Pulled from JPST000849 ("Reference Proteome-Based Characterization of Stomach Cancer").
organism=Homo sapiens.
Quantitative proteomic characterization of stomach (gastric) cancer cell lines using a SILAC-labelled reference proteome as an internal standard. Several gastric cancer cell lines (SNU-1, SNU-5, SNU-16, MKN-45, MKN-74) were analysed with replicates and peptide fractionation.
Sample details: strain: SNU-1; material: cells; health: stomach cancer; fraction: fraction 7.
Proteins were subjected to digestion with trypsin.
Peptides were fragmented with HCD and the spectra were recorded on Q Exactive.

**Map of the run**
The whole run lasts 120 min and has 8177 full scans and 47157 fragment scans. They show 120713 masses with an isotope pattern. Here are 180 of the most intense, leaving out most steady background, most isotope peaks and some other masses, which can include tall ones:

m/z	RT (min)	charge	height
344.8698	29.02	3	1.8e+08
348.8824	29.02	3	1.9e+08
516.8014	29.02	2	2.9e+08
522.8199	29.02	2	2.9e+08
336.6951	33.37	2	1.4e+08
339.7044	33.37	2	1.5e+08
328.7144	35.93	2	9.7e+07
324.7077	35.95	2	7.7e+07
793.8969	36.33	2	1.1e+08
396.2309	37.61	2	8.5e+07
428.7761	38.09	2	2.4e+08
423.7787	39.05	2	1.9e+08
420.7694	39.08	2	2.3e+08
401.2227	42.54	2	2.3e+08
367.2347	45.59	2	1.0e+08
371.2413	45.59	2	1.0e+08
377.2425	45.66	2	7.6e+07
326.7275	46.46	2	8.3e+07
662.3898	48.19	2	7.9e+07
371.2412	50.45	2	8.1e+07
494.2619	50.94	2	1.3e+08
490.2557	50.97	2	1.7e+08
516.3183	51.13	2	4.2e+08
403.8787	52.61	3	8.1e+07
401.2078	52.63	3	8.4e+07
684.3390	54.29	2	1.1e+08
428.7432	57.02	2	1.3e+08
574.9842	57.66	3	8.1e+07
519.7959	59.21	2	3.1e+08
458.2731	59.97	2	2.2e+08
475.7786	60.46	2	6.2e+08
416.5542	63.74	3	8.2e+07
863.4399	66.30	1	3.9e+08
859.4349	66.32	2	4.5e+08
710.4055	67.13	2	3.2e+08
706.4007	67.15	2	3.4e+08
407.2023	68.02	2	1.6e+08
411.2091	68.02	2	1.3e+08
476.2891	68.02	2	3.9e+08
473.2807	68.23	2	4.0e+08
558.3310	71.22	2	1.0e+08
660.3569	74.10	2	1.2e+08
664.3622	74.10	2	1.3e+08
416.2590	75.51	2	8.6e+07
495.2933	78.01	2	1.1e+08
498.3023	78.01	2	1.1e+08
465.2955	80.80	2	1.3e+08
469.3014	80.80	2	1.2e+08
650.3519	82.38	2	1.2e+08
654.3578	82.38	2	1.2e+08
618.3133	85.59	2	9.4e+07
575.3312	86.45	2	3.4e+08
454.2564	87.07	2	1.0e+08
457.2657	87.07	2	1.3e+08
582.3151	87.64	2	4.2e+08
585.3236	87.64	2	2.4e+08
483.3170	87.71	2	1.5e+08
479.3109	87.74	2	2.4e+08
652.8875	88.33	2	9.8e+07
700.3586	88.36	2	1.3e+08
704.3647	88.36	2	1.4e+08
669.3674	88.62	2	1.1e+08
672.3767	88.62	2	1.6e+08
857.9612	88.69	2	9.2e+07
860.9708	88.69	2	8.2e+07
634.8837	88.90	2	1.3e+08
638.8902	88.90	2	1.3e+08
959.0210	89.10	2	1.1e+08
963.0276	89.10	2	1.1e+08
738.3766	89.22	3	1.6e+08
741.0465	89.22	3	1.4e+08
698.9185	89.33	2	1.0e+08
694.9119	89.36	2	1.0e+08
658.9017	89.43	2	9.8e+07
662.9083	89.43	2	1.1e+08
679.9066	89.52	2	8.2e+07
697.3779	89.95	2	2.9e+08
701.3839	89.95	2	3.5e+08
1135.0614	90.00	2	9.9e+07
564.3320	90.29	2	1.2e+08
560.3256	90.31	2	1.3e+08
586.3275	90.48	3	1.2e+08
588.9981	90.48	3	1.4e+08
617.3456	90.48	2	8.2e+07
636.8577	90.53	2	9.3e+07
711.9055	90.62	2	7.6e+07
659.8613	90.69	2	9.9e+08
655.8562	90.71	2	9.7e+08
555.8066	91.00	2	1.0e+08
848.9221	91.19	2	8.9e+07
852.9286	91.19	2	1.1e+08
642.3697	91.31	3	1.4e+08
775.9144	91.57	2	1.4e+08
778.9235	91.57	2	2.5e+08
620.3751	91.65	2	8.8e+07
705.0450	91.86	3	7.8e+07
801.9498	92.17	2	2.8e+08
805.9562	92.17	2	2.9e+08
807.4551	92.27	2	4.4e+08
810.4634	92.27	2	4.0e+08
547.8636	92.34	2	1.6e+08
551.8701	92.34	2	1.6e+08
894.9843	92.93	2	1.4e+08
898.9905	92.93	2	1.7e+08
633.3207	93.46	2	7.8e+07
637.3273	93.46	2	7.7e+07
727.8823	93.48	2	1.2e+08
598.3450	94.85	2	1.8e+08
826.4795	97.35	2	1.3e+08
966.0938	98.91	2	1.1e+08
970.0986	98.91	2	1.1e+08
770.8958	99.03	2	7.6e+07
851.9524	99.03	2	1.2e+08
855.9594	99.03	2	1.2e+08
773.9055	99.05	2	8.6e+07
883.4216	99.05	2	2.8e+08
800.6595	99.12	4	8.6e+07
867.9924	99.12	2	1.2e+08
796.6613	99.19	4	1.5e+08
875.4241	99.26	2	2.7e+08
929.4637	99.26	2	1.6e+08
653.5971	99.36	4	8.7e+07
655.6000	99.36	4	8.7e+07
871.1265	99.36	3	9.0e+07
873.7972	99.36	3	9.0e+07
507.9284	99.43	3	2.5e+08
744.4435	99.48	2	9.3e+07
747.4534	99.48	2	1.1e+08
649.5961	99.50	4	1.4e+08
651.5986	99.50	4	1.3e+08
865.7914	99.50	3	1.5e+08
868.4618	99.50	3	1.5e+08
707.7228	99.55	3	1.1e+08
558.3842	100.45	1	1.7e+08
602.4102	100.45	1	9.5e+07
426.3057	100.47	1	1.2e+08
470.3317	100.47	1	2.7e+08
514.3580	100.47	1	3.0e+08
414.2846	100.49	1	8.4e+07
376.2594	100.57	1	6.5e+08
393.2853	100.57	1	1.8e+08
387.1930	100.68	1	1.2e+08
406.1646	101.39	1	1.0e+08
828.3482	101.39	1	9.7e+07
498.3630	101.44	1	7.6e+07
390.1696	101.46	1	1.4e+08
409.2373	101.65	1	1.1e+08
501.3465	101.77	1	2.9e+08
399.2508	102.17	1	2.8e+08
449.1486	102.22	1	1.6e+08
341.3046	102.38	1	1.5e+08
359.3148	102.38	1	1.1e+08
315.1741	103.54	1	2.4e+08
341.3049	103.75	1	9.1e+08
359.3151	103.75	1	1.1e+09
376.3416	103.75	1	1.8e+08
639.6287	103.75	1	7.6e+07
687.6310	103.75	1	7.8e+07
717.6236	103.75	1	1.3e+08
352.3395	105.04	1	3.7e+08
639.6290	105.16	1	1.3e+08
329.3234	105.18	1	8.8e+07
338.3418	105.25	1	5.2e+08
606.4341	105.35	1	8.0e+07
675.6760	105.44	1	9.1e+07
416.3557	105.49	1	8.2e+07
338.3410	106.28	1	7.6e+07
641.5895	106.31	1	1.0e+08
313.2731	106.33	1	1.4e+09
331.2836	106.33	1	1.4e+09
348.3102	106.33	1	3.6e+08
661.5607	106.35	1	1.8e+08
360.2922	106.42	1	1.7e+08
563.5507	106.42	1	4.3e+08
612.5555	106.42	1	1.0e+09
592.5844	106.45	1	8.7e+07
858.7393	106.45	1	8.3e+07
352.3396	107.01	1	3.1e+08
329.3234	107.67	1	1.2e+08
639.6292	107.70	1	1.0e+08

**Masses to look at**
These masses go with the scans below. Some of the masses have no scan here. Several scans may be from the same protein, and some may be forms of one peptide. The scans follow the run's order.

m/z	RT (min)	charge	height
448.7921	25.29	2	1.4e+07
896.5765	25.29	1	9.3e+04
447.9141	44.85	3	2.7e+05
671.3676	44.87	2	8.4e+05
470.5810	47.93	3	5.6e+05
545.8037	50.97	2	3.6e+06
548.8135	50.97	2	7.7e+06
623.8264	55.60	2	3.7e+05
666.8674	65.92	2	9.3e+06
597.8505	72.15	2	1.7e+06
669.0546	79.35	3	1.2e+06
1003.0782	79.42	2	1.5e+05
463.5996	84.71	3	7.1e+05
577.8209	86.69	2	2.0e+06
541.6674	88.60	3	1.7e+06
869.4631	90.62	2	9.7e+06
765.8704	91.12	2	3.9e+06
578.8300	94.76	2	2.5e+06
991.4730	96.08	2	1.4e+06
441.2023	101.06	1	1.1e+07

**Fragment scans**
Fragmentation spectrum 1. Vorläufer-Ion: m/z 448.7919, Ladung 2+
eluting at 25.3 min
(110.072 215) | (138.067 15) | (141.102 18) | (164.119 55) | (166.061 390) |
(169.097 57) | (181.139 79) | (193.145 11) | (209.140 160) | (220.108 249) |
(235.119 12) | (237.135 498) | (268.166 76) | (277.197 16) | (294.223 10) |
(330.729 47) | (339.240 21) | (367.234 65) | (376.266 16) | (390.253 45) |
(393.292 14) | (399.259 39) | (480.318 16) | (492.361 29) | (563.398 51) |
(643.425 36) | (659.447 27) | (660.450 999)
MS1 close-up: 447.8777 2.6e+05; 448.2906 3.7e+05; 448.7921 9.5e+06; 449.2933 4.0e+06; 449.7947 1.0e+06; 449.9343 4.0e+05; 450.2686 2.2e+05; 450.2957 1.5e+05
Fragment annotation:
181.14 → y1
294.22 → y2
393.29 → y3
492.36 → y4
563.40 → y5
660.45 → y6
330.73 → y6++
399.26 → y7++
237.14 → b2
277.20 → y2-NH3
376.27 → y3-NH3
643.43 → y6-NH3
209.14 → a2
141.10 → internal PA-CO
169.10 → internal PA
235.12 → internal HP
268.17 → internal PAV
367.23 → internal PAVV
480.32 → internal PAVVI
110.07 → imm(H)
Candidate peptides:
1. VHPAVVIR[Label:13C(6)] | almost certain
Source protein: Large ribosomal subunit protein uL14 (RPL23, P62829)

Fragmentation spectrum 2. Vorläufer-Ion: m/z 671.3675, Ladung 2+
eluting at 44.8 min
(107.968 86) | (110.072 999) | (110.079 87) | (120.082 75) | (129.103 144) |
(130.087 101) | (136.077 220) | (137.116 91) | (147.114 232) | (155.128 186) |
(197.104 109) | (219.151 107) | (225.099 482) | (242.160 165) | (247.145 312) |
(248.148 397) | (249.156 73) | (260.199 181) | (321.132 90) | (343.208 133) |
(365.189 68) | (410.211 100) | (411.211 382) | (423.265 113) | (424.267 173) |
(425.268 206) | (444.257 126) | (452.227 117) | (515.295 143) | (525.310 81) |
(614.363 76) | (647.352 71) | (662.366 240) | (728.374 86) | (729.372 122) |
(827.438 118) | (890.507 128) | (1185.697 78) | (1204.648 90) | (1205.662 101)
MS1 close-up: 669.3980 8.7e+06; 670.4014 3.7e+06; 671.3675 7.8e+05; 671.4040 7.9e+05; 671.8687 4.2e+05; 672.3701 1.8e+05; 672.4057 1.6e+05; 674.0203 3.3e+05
Fragment annotation:
155.13 → y1
242.16 → y2
343.21 → y3
444.26 → y4
515.30 → y5
614.36 → y6
890.51 → y8
225.10 → b2
452.23 → b4
728.37 → b6
827.44 → b7
137.12 → y1-H2O
321.13 → b3-H2O
197.10 → a2
662.37 → parent-H2O++
110.07 → imm(H)
136.08 → imm(Y)
Candidate peptides:
1. HSNLYLVATTSK[Label:13C(6)15N(2)] | almost certain
Source protein: AP-1 complex subunit mu-2 (AP1M2, Q9Y6Q5)

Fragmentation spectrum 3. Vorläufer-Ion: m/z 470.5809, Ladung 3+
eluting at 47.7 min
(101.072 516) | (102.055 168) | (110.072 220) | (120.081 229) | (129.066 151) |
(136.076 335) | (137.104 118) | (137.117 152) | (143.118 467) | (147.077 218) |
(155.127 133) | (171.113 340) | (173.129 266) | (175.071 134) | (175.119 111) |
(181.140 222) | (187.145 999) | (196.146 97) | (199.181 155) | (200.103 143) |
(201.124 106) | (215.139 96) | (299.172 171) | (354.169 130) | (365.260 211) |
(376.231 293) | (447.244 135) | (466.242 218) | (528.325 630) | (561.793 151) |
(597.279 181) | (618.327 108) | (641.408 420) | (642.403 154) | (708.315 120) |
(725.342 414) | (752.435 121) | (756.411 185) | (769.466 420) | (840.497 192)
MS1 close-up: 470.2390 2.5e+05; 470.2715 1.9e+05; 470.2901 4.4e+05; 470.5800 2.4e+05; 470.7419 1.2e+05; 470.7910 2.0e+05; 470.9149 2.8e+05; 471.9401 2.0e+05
Fragment annotation:
155.13 → y1
756.41 → y6
447.24 → y7++
561.79 → y9++
618.33 → y10++
175.07 → b2
137.12 → y1-H2O
147.08 → a2
101.07 → imm(Q)
110.07 → imm(H)
Candidate peptides:
1. SSLTQHSWQSLK[Label:13C(6)15N(2)] | more likely than not
Source protein: Telomeric repeat-binding factor 2-interacting protein 1 (TERF2IP, Q9NYB0), if the peptide is right

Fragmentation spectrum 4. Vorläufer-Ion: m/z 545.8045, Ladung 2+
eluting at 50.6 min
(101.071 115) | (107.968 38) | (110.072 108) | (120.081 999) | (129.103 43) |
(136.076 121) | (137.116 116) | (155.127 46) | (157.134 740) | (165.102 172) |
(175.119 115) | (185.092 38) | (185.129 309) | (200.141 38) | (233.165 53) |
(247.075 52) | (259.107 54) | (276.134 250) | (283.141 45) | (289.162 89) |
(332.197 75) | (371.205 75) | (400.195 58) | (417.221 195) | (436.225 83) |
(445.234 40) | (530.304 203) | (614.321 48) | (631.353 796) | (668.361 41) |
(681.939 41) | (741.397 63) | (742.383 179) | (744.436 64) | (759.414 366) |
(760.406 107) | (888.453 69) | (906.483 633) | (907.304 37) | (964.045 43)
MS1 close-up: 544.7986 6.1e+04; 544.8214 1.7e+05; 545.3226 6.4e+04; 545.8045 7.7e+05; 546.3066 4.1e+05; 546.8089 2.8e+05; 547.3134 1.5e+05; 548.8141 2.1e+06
Fragment annotation:
175.12 → y1
289.16 → y2
417.22 → y3
530.30 → y4
631.35 → y5
759.41 → y6
906.48 → y7
185.13 → b2
332.20 → b3
400.20 → y3-NH3
614.32 → y5-NH3
741.40 → y6-H2O
742.38 → y6-NH3
371.21 → y6-H2O++
445.23 → y7-NH3++
157.13 → a2
276.13 → internal FQ
101.07 → imm(Q)
120.08 → imm(F)
Candidate peptides:
1. AIFQTIQNR | almost certain
Source protein: Importin-7 (IPO7, O95373)

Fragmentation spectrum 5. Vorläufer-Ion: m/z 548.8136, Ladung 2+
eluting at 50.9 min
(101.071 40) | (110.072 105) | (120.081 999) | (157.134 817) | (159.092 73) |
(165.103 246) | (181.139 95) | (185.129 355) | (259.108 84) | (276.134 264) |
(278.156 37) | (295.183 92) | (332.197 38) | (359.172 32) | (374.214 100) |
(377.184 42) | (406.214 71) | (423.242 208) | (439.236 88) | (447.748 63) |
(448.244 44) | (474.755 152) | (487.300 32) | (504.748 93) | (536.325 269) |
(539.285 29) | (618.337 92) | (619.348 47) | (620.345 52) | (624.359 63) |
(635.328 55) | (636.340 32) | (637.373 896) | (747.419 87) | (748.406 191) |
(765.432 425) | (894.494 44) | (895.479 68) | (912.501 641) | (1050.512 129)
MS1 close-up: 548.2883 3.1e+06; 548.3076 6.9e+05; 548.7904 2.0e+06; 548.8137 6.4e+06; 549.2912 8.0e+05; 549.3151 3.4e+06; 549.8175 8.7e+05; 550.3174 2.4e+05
Relative to scan 4, this peptide measures about 6.02 Da heavier. The peaks in common include scan 4's b2 and b3. Moved by the same mass: scan 4's y1 to 181.14, y2 to 295.18, y3 to 423.24, y4 to 536.33, y5 to 637.37.
Fragment annotation:
181.14 → y1
295.18 → y2
423.24 → y3
536.33 → y4
637.37 → y5
765.43 → y6
912.50 → y7
185.13 → b2
332.20 → b3
278.16 → y2-NH3
406.21 → y3-NH3
620.35 → y5-NH3
747.42 → y6-H2O
748.41 → y6-NH3
374.21 → y6-H2O++
894.49 → y7-H2O
895.48 → y7-NH3
447.75 → y7-H2O++
448.24 → y7-NH3++
157.13 → a2
276.13 → internal FQ
359.17 → internal FQT-H2O
377.18 → internal FQT
101.07 → imm(Q)
120.08 → imm(F)
Candidate peptides:
1. AIFQTIQNR[Label:13C(6)] | almost certain
Source protein: Importin-7 (IPO7, O95373)

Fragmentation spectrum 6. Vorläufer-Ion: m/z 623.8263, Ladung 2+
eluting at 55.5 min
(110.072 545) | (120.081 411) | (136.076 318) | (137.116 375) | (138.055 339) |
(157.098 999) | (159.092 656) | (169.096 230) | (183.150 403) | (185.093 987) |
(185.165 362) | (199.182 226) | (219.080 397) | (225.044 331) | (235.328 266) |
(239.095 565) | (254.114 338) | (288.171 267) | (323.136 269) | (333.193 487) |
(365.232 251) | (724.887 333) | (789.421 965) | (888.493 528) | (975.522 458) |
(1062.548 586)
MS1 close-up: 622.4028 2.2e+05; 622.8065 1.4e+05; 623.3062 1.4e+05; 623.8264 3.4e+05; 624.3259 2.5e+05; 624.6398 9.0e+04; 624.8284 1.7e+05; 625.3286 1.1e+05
Fragment annotation:
333.19 → y2
789.42 → y7
888.49 → y8
975.52 → y9
1062.55 → y10
185.09 → b2
254.11 → b3-H2O
157.10 → a2
159.09 → imm(W)
Candidate peptides:
1. SPSSVTGNALWK | highly likely
Source protein: Telomeric repeat-binding factor 2-interacting protein 1 (TERF2IP, Q9NYB0)

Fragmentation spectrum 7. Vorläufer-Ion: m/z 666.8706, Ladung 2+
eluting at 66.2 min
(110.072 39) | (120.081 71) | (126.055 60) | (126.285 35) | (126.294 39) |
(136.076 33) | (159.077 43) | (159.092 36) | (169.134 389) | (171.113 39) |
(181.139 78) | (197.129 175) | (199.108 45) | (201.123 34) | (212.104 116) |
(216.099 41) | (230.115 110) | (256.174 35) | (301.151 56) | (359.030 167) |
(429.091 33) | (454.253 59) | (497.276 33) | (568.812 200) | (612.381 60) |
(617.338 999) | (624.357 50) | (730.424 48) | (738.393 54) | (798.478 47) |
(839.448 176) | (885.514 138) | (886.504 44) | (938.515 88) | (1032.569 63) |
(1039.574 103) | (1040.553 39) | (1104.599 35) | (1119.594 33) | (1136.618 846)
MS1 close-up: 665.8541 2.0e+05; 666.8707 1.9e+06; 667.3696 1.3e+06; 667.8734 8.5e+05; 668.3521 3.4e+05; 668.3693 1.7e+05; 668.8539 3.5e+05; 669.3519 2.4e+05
Fragment annotation:
181.14 → y1
454.25 → y3
624.36 → y5
839.45 → y7
938.52 → y8
1039.57 → y9
1136.62 → y10
568.81 → y10++
617.34 → y11++
197.13 → b2
1119.59 → y10-NH3
169.13 → a2
171.11 → internal AV
199.11 → internal PT
201.12 → internal TV
216.10 → internal TN
159.09 → imm(W)
Candidate peptides:
1. VPPTVTNAVSWR[Label:13C(6)] | almost certain
Source protein: AP-1 complex subunit mu-2 (AP1M2, Q9Y6Q5)

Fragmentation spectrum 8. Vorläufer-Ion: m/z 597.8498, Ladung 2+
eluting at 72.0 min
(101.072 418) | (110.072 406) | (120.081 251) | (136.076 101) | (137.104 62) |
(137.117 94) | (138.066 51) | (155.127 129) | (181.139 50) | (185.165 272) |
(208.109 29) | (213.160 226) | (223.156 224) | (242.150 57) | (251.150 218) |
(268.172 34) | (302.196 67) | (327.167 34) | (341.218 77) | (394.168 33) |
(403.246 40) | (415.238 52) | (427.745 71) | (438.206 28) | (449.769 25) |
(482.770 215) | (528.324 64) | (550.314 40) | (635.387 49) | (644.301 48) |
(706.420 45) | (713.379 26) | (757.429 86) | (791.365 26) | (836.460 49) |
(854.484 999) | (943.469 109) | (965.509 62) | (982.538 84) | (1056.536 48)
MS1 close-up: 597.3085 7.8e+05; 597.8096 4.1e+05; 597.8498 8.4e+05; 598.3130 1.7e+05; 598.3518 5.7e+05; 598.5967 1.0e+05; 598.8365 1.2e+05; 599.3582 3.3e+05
Fragment annotation:
181.14 → y1
268.17 → y2
415.24 → y3
528.32 → y4
757.43 → y7
854.48 → y8
427.75 → y8++
982.54 → y9
213.16 → b2
341.22 → b3
965.51 → y9-NH3
482.77 → y9-H2O++
185.17 → a2
242.15 → internal LQ
327.17 → internal PGTA
101.07 → imm(Q)
120.08 → imm(F)
Candidate peptides:
1. VLQPGTALFSR[Label:13C(6)] | almost certain
Source protein: Guanine nucleotide exchange factor MSS4 (RABIF, P47224)

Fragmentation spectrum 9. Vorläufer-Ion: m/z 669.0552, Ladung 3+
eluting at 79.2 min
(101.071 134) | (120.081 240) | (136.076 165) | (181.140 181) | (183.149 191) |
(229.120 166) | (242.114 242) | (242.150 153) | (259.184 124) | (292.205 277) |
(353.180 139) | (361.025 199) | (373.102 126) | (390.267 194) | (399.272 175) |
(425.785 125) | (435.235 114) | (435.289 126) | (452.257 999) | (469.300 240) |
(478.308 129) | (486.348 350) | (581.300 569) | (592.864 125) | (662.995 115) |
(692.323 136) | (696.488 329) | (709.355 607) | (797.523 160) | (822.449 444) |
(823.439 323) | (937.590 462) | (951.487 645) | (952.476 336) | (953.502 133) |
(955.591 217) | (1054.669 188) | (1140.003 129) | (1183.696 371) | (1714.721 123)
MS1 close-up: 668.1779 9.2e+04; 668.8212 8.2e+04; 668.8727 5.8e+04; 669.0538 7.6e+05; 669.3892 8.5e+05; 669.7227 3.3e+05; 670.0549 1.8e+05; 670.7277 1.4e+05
Fragment annotation:
181.14 → y1
452.26 → y4
581.30 → y5
709.36 → y6
822.45 → y7
951.49 → y8
486.35 → b4
292.21 → b5++
696.49 → b6
797.52 → b7
399.27 → b7++
955.59 → b9
478.31 → b9++
1054.67 → b10
1183.70 → b11
435.24 → y4-NH3
692.32 → y6-NH3
259.18 → b2-NH3
390.27 → b7-H2O++
425.79 → b8-H2O++
937.59 → b9-H2O
469.30 → b9-H2O++
229.12 → internal VE
242.15 → internal IQ
101.07 → imm(Q)
Candidate peptides:
1. LR[Label:13C(6)]PIPITASVEIQEPSSR[Label:13C(6)] | almost certain
Source protein: Integrin alpha-6 (ITGA6, P23229)

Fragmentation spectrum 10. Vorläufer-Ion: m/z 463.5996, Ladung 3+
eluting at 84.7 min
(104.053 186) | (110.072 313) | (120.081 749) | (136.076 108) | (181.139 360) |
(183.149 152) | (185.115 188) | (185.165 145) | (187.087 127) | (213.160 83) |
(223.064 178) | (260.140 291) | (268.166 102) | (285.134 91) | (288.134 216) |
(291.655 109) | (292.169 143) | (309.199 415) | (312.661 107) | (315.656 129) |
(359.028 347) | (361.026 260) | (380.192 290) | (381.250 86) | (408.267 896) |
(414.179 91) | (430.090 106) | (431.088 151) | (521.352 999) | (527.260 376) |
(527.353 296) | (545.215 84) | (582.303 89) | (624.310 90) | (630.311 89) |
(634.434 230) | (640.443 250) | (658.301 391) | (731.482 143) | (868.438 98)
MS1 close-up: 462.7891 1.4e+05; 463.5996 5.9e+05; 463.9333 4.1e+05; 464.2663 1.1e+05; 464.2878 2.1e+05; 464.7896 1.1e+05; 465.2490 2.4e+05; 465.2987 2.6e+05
Fragment annotation:
181.14 → y1
309.20 → y2
408.27 → y3
521.35 → y4
634.43 → y5
731.48 → y6
380.19 → b3
527.26 → b4
658.30 → b5
868.44 → b7
292.17 → y2-NH3
630.31 → a5
185.17 → internal LV-CO
213.16 → internal LV
285.13 → internal HF
414.18 → internal EHF
545.22 → internal EHFM
104.05 → imm(M)
110.07 → imm(H)
120.08 → imm(F)
Candidate peptides:
1. IEHFMPLLVQR[Label:13C(6)] | almost certain
Source protein: AP-1 complex subunit mu-2 (AP1M2, Q9Y6Q5)

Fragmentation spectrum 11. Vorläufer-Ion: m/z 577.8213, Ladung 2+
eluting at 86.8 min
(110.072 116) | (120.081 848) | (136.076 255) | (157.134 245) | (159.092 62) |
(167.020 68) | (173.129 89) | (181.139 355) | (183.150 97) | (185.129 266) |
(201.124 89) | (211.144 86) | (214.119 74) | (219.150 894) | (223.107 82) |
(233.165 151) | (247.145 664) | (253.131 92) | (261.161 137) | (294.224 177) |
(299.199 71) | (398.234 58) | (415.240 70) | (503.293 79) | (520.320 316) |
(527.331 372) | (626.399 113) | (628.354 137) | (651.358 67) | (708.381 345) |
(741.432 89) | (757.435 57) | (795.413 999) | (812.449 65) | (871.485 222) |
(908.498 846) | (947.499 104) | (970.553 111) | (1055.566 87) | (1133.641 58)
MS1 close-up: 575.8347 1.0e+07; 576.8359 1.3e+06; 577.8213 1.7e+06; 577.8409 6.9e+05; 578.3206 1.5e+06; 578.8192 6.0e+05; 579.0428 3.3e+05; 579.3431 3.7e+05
Fragment annotation:
181.14 → y1
294.22 → y2
520.32 → y4
651.36 → y5
708.38 → y6
795.41 → y7
908.50 → y8
1055.57 → y9
247.15 → b2
503.29 → y4-NH3
219.15 → a2
173.13 → internal LS-CO
201.12 → internal LS
233.17 → internal FL-CO
261.16 → internal FL
120.08 → imm(F)
Candidate peptides:
1. VFLSGMPELR[Label:13C(6)] | almost certain
Source protein: AP-1 complex subunit mu-2 (AP1M2, Q9Y6Q5) (or a close relative)

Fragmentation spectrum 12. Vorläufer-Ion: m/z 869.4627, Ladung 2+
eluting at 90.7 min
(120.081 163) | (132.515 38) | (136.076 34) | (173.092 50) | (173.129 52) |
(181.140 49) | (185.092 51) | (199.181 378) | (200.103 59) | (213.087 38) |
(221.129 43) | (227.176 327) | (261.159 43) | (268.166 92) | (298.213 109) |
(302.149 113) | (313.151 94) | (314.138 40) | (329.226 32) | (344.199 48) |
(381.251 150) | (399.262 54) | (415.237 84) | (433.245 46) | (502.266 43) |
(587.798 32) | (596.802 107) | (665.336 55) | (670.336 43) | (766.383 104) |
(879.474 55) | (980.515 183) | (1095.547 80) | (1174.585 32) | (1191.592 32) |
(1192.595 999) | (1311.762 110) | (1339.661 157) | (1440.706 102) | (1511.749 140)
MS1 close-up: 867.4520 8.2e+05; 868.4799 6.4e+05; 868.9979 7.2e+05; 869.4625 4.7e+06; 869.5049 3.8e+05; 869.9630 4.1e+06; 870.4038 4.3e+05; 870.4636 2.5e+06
Fragment annotation:
181.14 → y1
344.20 → y2
415.24 → y3
665.34 → y5
766.38 → y6
879.47 → y7
980.52 → y8
1095.55 → y9
1192.60 → y10
596.80 → y10++
1339.66 → y11
670.34 → y11++
1440.71 → y12
1511.75 → y13
227.18 → b2
298.21 → b3
399.26 → b4
1174.59 → y10-H2O
587.80 → y10-H2O++
381.25 → b4-H2O
199.18 → a2
173.09 → internal AT
185.09 → internal PD-CO
213.09 → internal PD
314.14 → internal PDT
433.25 → internal IATF
120.08 → imm(F)
136.08 → imm(Y)
Candidate peptides:
1. LIATFPDTLTYSAYR[Label:13C(6)] | almost certain
Source protein: Integrin alpha-6 (ITGA6, P23229)

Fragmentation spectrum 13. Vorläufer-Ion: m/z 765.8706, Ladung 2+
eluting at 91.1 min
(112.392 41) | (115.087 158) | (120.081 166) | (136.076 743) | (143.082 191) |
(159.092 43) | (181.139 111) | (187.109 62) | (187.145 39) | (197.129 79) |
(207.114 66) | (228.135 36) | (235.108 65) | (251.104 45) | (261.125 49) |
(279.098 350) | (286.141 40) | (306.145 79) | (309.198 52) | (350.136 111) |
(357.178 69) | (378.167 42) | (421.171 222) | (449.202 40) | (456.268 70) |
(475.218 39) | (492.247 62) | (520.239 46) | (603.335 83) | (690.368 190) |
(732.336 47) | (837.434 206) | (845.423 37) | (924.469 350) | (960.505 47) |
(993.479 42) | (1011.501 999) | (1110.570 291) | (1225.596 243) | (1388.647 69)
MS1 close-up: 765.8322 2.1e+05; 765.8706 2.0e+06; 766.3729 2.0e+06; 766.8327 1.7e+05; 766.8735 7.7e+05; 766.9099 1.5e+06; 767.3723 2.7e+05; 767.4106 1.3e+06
Fragment annotation:
181.14 → y1
309.20 → y2
456.27 → y3
603.34 → y4
690.37 → y5
837.43 → y6
924.47 → y7
1011.50 → y8
1110.57 → y9
1225.60 → y10
1388.65 → y11
143.08 → b2
306.15 → b3
421.17 → b4
520.24 → b5
115.09 → a2
492.25 → a5
187.11 → internal VS
207.11 → internal AY-CO
235.11 → internal AY
251.10 → internal YD-CO
279.10 → internal YD
350.14 → internal AYD
378.17 → internal YDV
449.20 → internal AYDV
120.08 → imm(F)
136.08 → imm(Y)
Candidate peptides:
1. AAYDVSSFSFFQR[Label:13C(6)] | almost certain
Source protein: Synaptobrevin homolog YKT6 (YKT6, O15498)

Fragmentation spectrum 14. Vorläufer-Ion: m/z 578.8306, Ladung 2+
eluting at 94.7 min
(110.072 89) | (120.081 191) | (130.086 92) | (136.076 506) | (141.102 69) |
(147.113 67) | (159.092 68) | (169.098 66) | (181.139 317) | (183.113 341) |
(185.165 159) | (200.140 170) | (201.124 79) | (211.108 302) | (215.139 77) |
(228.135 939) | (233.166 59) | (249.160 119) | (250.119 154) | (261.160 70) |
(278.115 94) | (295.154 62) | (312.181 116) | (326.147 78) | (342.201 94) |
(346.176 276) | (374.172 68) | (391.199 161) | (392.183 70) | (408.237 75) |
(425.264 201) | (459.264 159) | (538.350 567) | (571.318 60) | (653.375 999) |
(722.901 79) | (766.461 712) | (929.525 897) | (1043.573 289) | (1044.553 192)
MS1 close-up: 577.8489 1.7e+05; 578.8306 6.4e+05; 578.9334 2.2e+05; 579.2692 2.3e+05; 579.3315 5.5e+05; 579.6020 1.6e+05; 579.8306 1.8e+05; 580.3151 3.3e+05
Fragment annotation:
181.14 → y1
312.18 → y2
425.26 → y3
538.35 → y4
653.38 → y5
766.46 → y6
929.53 → y7
1043.57 → y8
228.14 → b2
391.20 → b3
295.15 → y2-NH3
408.24 → y3-NH3
211.11 → b2-NH3
374.17 → b3-NH3
200.14 → a2
250.12 → internal NY-CO
278.12 → internal NY
342.20 → internal LDI
392.18 → internal YLD
136.08 → imm(Y)
Candidate peptides:
1. LNYLDILMR[Label:13C(6)] | almost certain
Source protein: Integrin alpha-6 (ITGA6, P23229)

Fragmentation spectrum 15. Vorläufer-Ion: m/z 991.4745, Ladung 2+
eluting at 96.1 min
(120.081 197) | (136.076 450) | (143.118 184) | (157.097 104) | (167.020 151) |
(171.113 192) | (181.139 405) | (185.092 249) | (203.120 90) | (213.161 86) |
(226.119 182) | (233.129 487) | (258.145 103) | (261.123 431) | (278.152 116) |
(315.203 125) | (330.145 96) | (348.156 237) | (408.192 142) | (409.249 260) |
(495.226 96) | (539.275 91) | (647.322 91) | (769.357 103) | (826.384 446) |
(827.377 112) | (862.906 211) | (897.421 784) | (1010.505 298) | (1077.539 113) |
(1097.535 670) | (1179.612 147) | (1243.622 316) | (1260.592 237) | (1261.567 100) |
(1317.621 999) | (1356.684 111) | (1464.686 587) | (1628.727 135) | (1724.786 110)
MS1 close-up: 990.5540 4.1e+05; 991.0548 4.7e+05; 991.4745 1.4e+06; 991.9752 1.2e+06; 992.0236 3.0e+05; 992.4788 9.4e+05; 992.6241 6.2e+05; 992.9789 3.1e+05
Fragment annotation:
181.14 → y1
409.25 → y3
769.36 → y6
826.38 → y7
897.42 → y8
1010.51 → y9
1097.54 → y10
1260.59 → y11
1317.62 → y12
1464.69 → y13
862.91 → y15++
171.11 → b2
258.15 → b3
278.15 → y2-H2O
647.32 → b6-H2O
143.12 → a2
157.10 → internal SP-CO
185.09 → internal SP
233.13 → internal PY-CO
261.12 → internal PY
330.15 → internal SPY-H2O
348.16 → internal SPY
408.19 → internal PYF
495.23 → internal SPYF
120.08 → imm(F)
136.08 → imm(Y)
Candidate peptides:
1. GISPYFGYSIAGNMDLDR[Label:13C(6)] | almost certain
Source protein: Integrin alpha-6 (ITGA6, P23229)

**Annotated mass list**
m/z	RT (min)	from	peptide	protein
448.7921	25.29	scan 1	VHPAVVIR[Label:13C(6)]	RPL23
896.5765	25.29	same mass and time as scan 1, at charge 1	VHPAVVIR[Label:13C(6)]	RPL23
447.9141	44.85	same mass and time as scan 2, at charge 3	HSNLYLVATTSK[Label:13C(6)15N(2)]	AP1M2
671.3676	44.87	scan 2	HSNLYLVATTSK[Label:13C(6)15N(2)]	AP1M2
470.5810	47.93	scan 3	SSLTQHSWQSLK[Label:13C(6)15N(2)] (uncertain)	TERF2IP, if the peptide is right
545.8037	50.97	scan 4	AIFQTIQNR	IPO7
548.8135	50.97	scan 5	AIFQTIQNR[Label:13C(6)]	IPO7
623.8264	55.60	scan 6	SPSSVTGNALWK	TERF2IP
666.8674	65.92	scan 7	VPPTVTNAVSWR[Label:13C(6)]	AP1M2
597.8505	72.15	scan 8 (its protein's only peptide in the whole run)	VLQPGTALFSR[Label:13C(6)]	RABIF (rests on one peptide)
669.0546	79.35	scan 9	LR[Label:13C(6)]PIPITASVEIQEPSSR[Label:13C(6)]	ITGA6
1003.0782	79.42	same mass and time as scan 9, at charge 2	LR[Label:13C(6)]PIPITASVEIQEPSSR[Label:13C(6)]	ITGA6
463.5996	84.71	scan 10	IEHFMPLLVQR[Label:13C(6)]	AP1M2
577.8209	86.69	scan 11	VFLSGMPELR[Label:13C(6)]	AP1M2 (or a close relative)
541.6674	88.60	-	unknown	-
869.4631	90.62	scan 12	LIATFPDTLTYSAYR[Label:13C(6)]	ITGA6
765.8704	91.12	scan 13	AAYDVSSFSFFQR[Label:13C(6)]	YKT6
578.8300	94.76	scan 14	LNYLDILMR[Label:13C(6)]	ITGA6
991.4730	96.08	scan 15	GISPYFGYSIAGNMDLDR[Label:13C(6)]	ITGA6
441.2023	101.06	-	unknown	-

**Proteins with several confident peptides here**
- Scans 2, 7, 10 and 11: 4 peptides of AP-1 complex subunit mu-2 (AP1M2, Q9Y6Q5). These scans cover residues 30-40, 62-73, 149-160 and 202-211 of its 423 residues. 1 of the peptides could also come from a close relative.
- Scans 9, 12, 14 and 15: 4 peptides of Integrin alpha-6 (ITGA6, P23229). These scans cover residues 466-483, 616-633, 739-753 and 1007-1015 of its 1130 residues.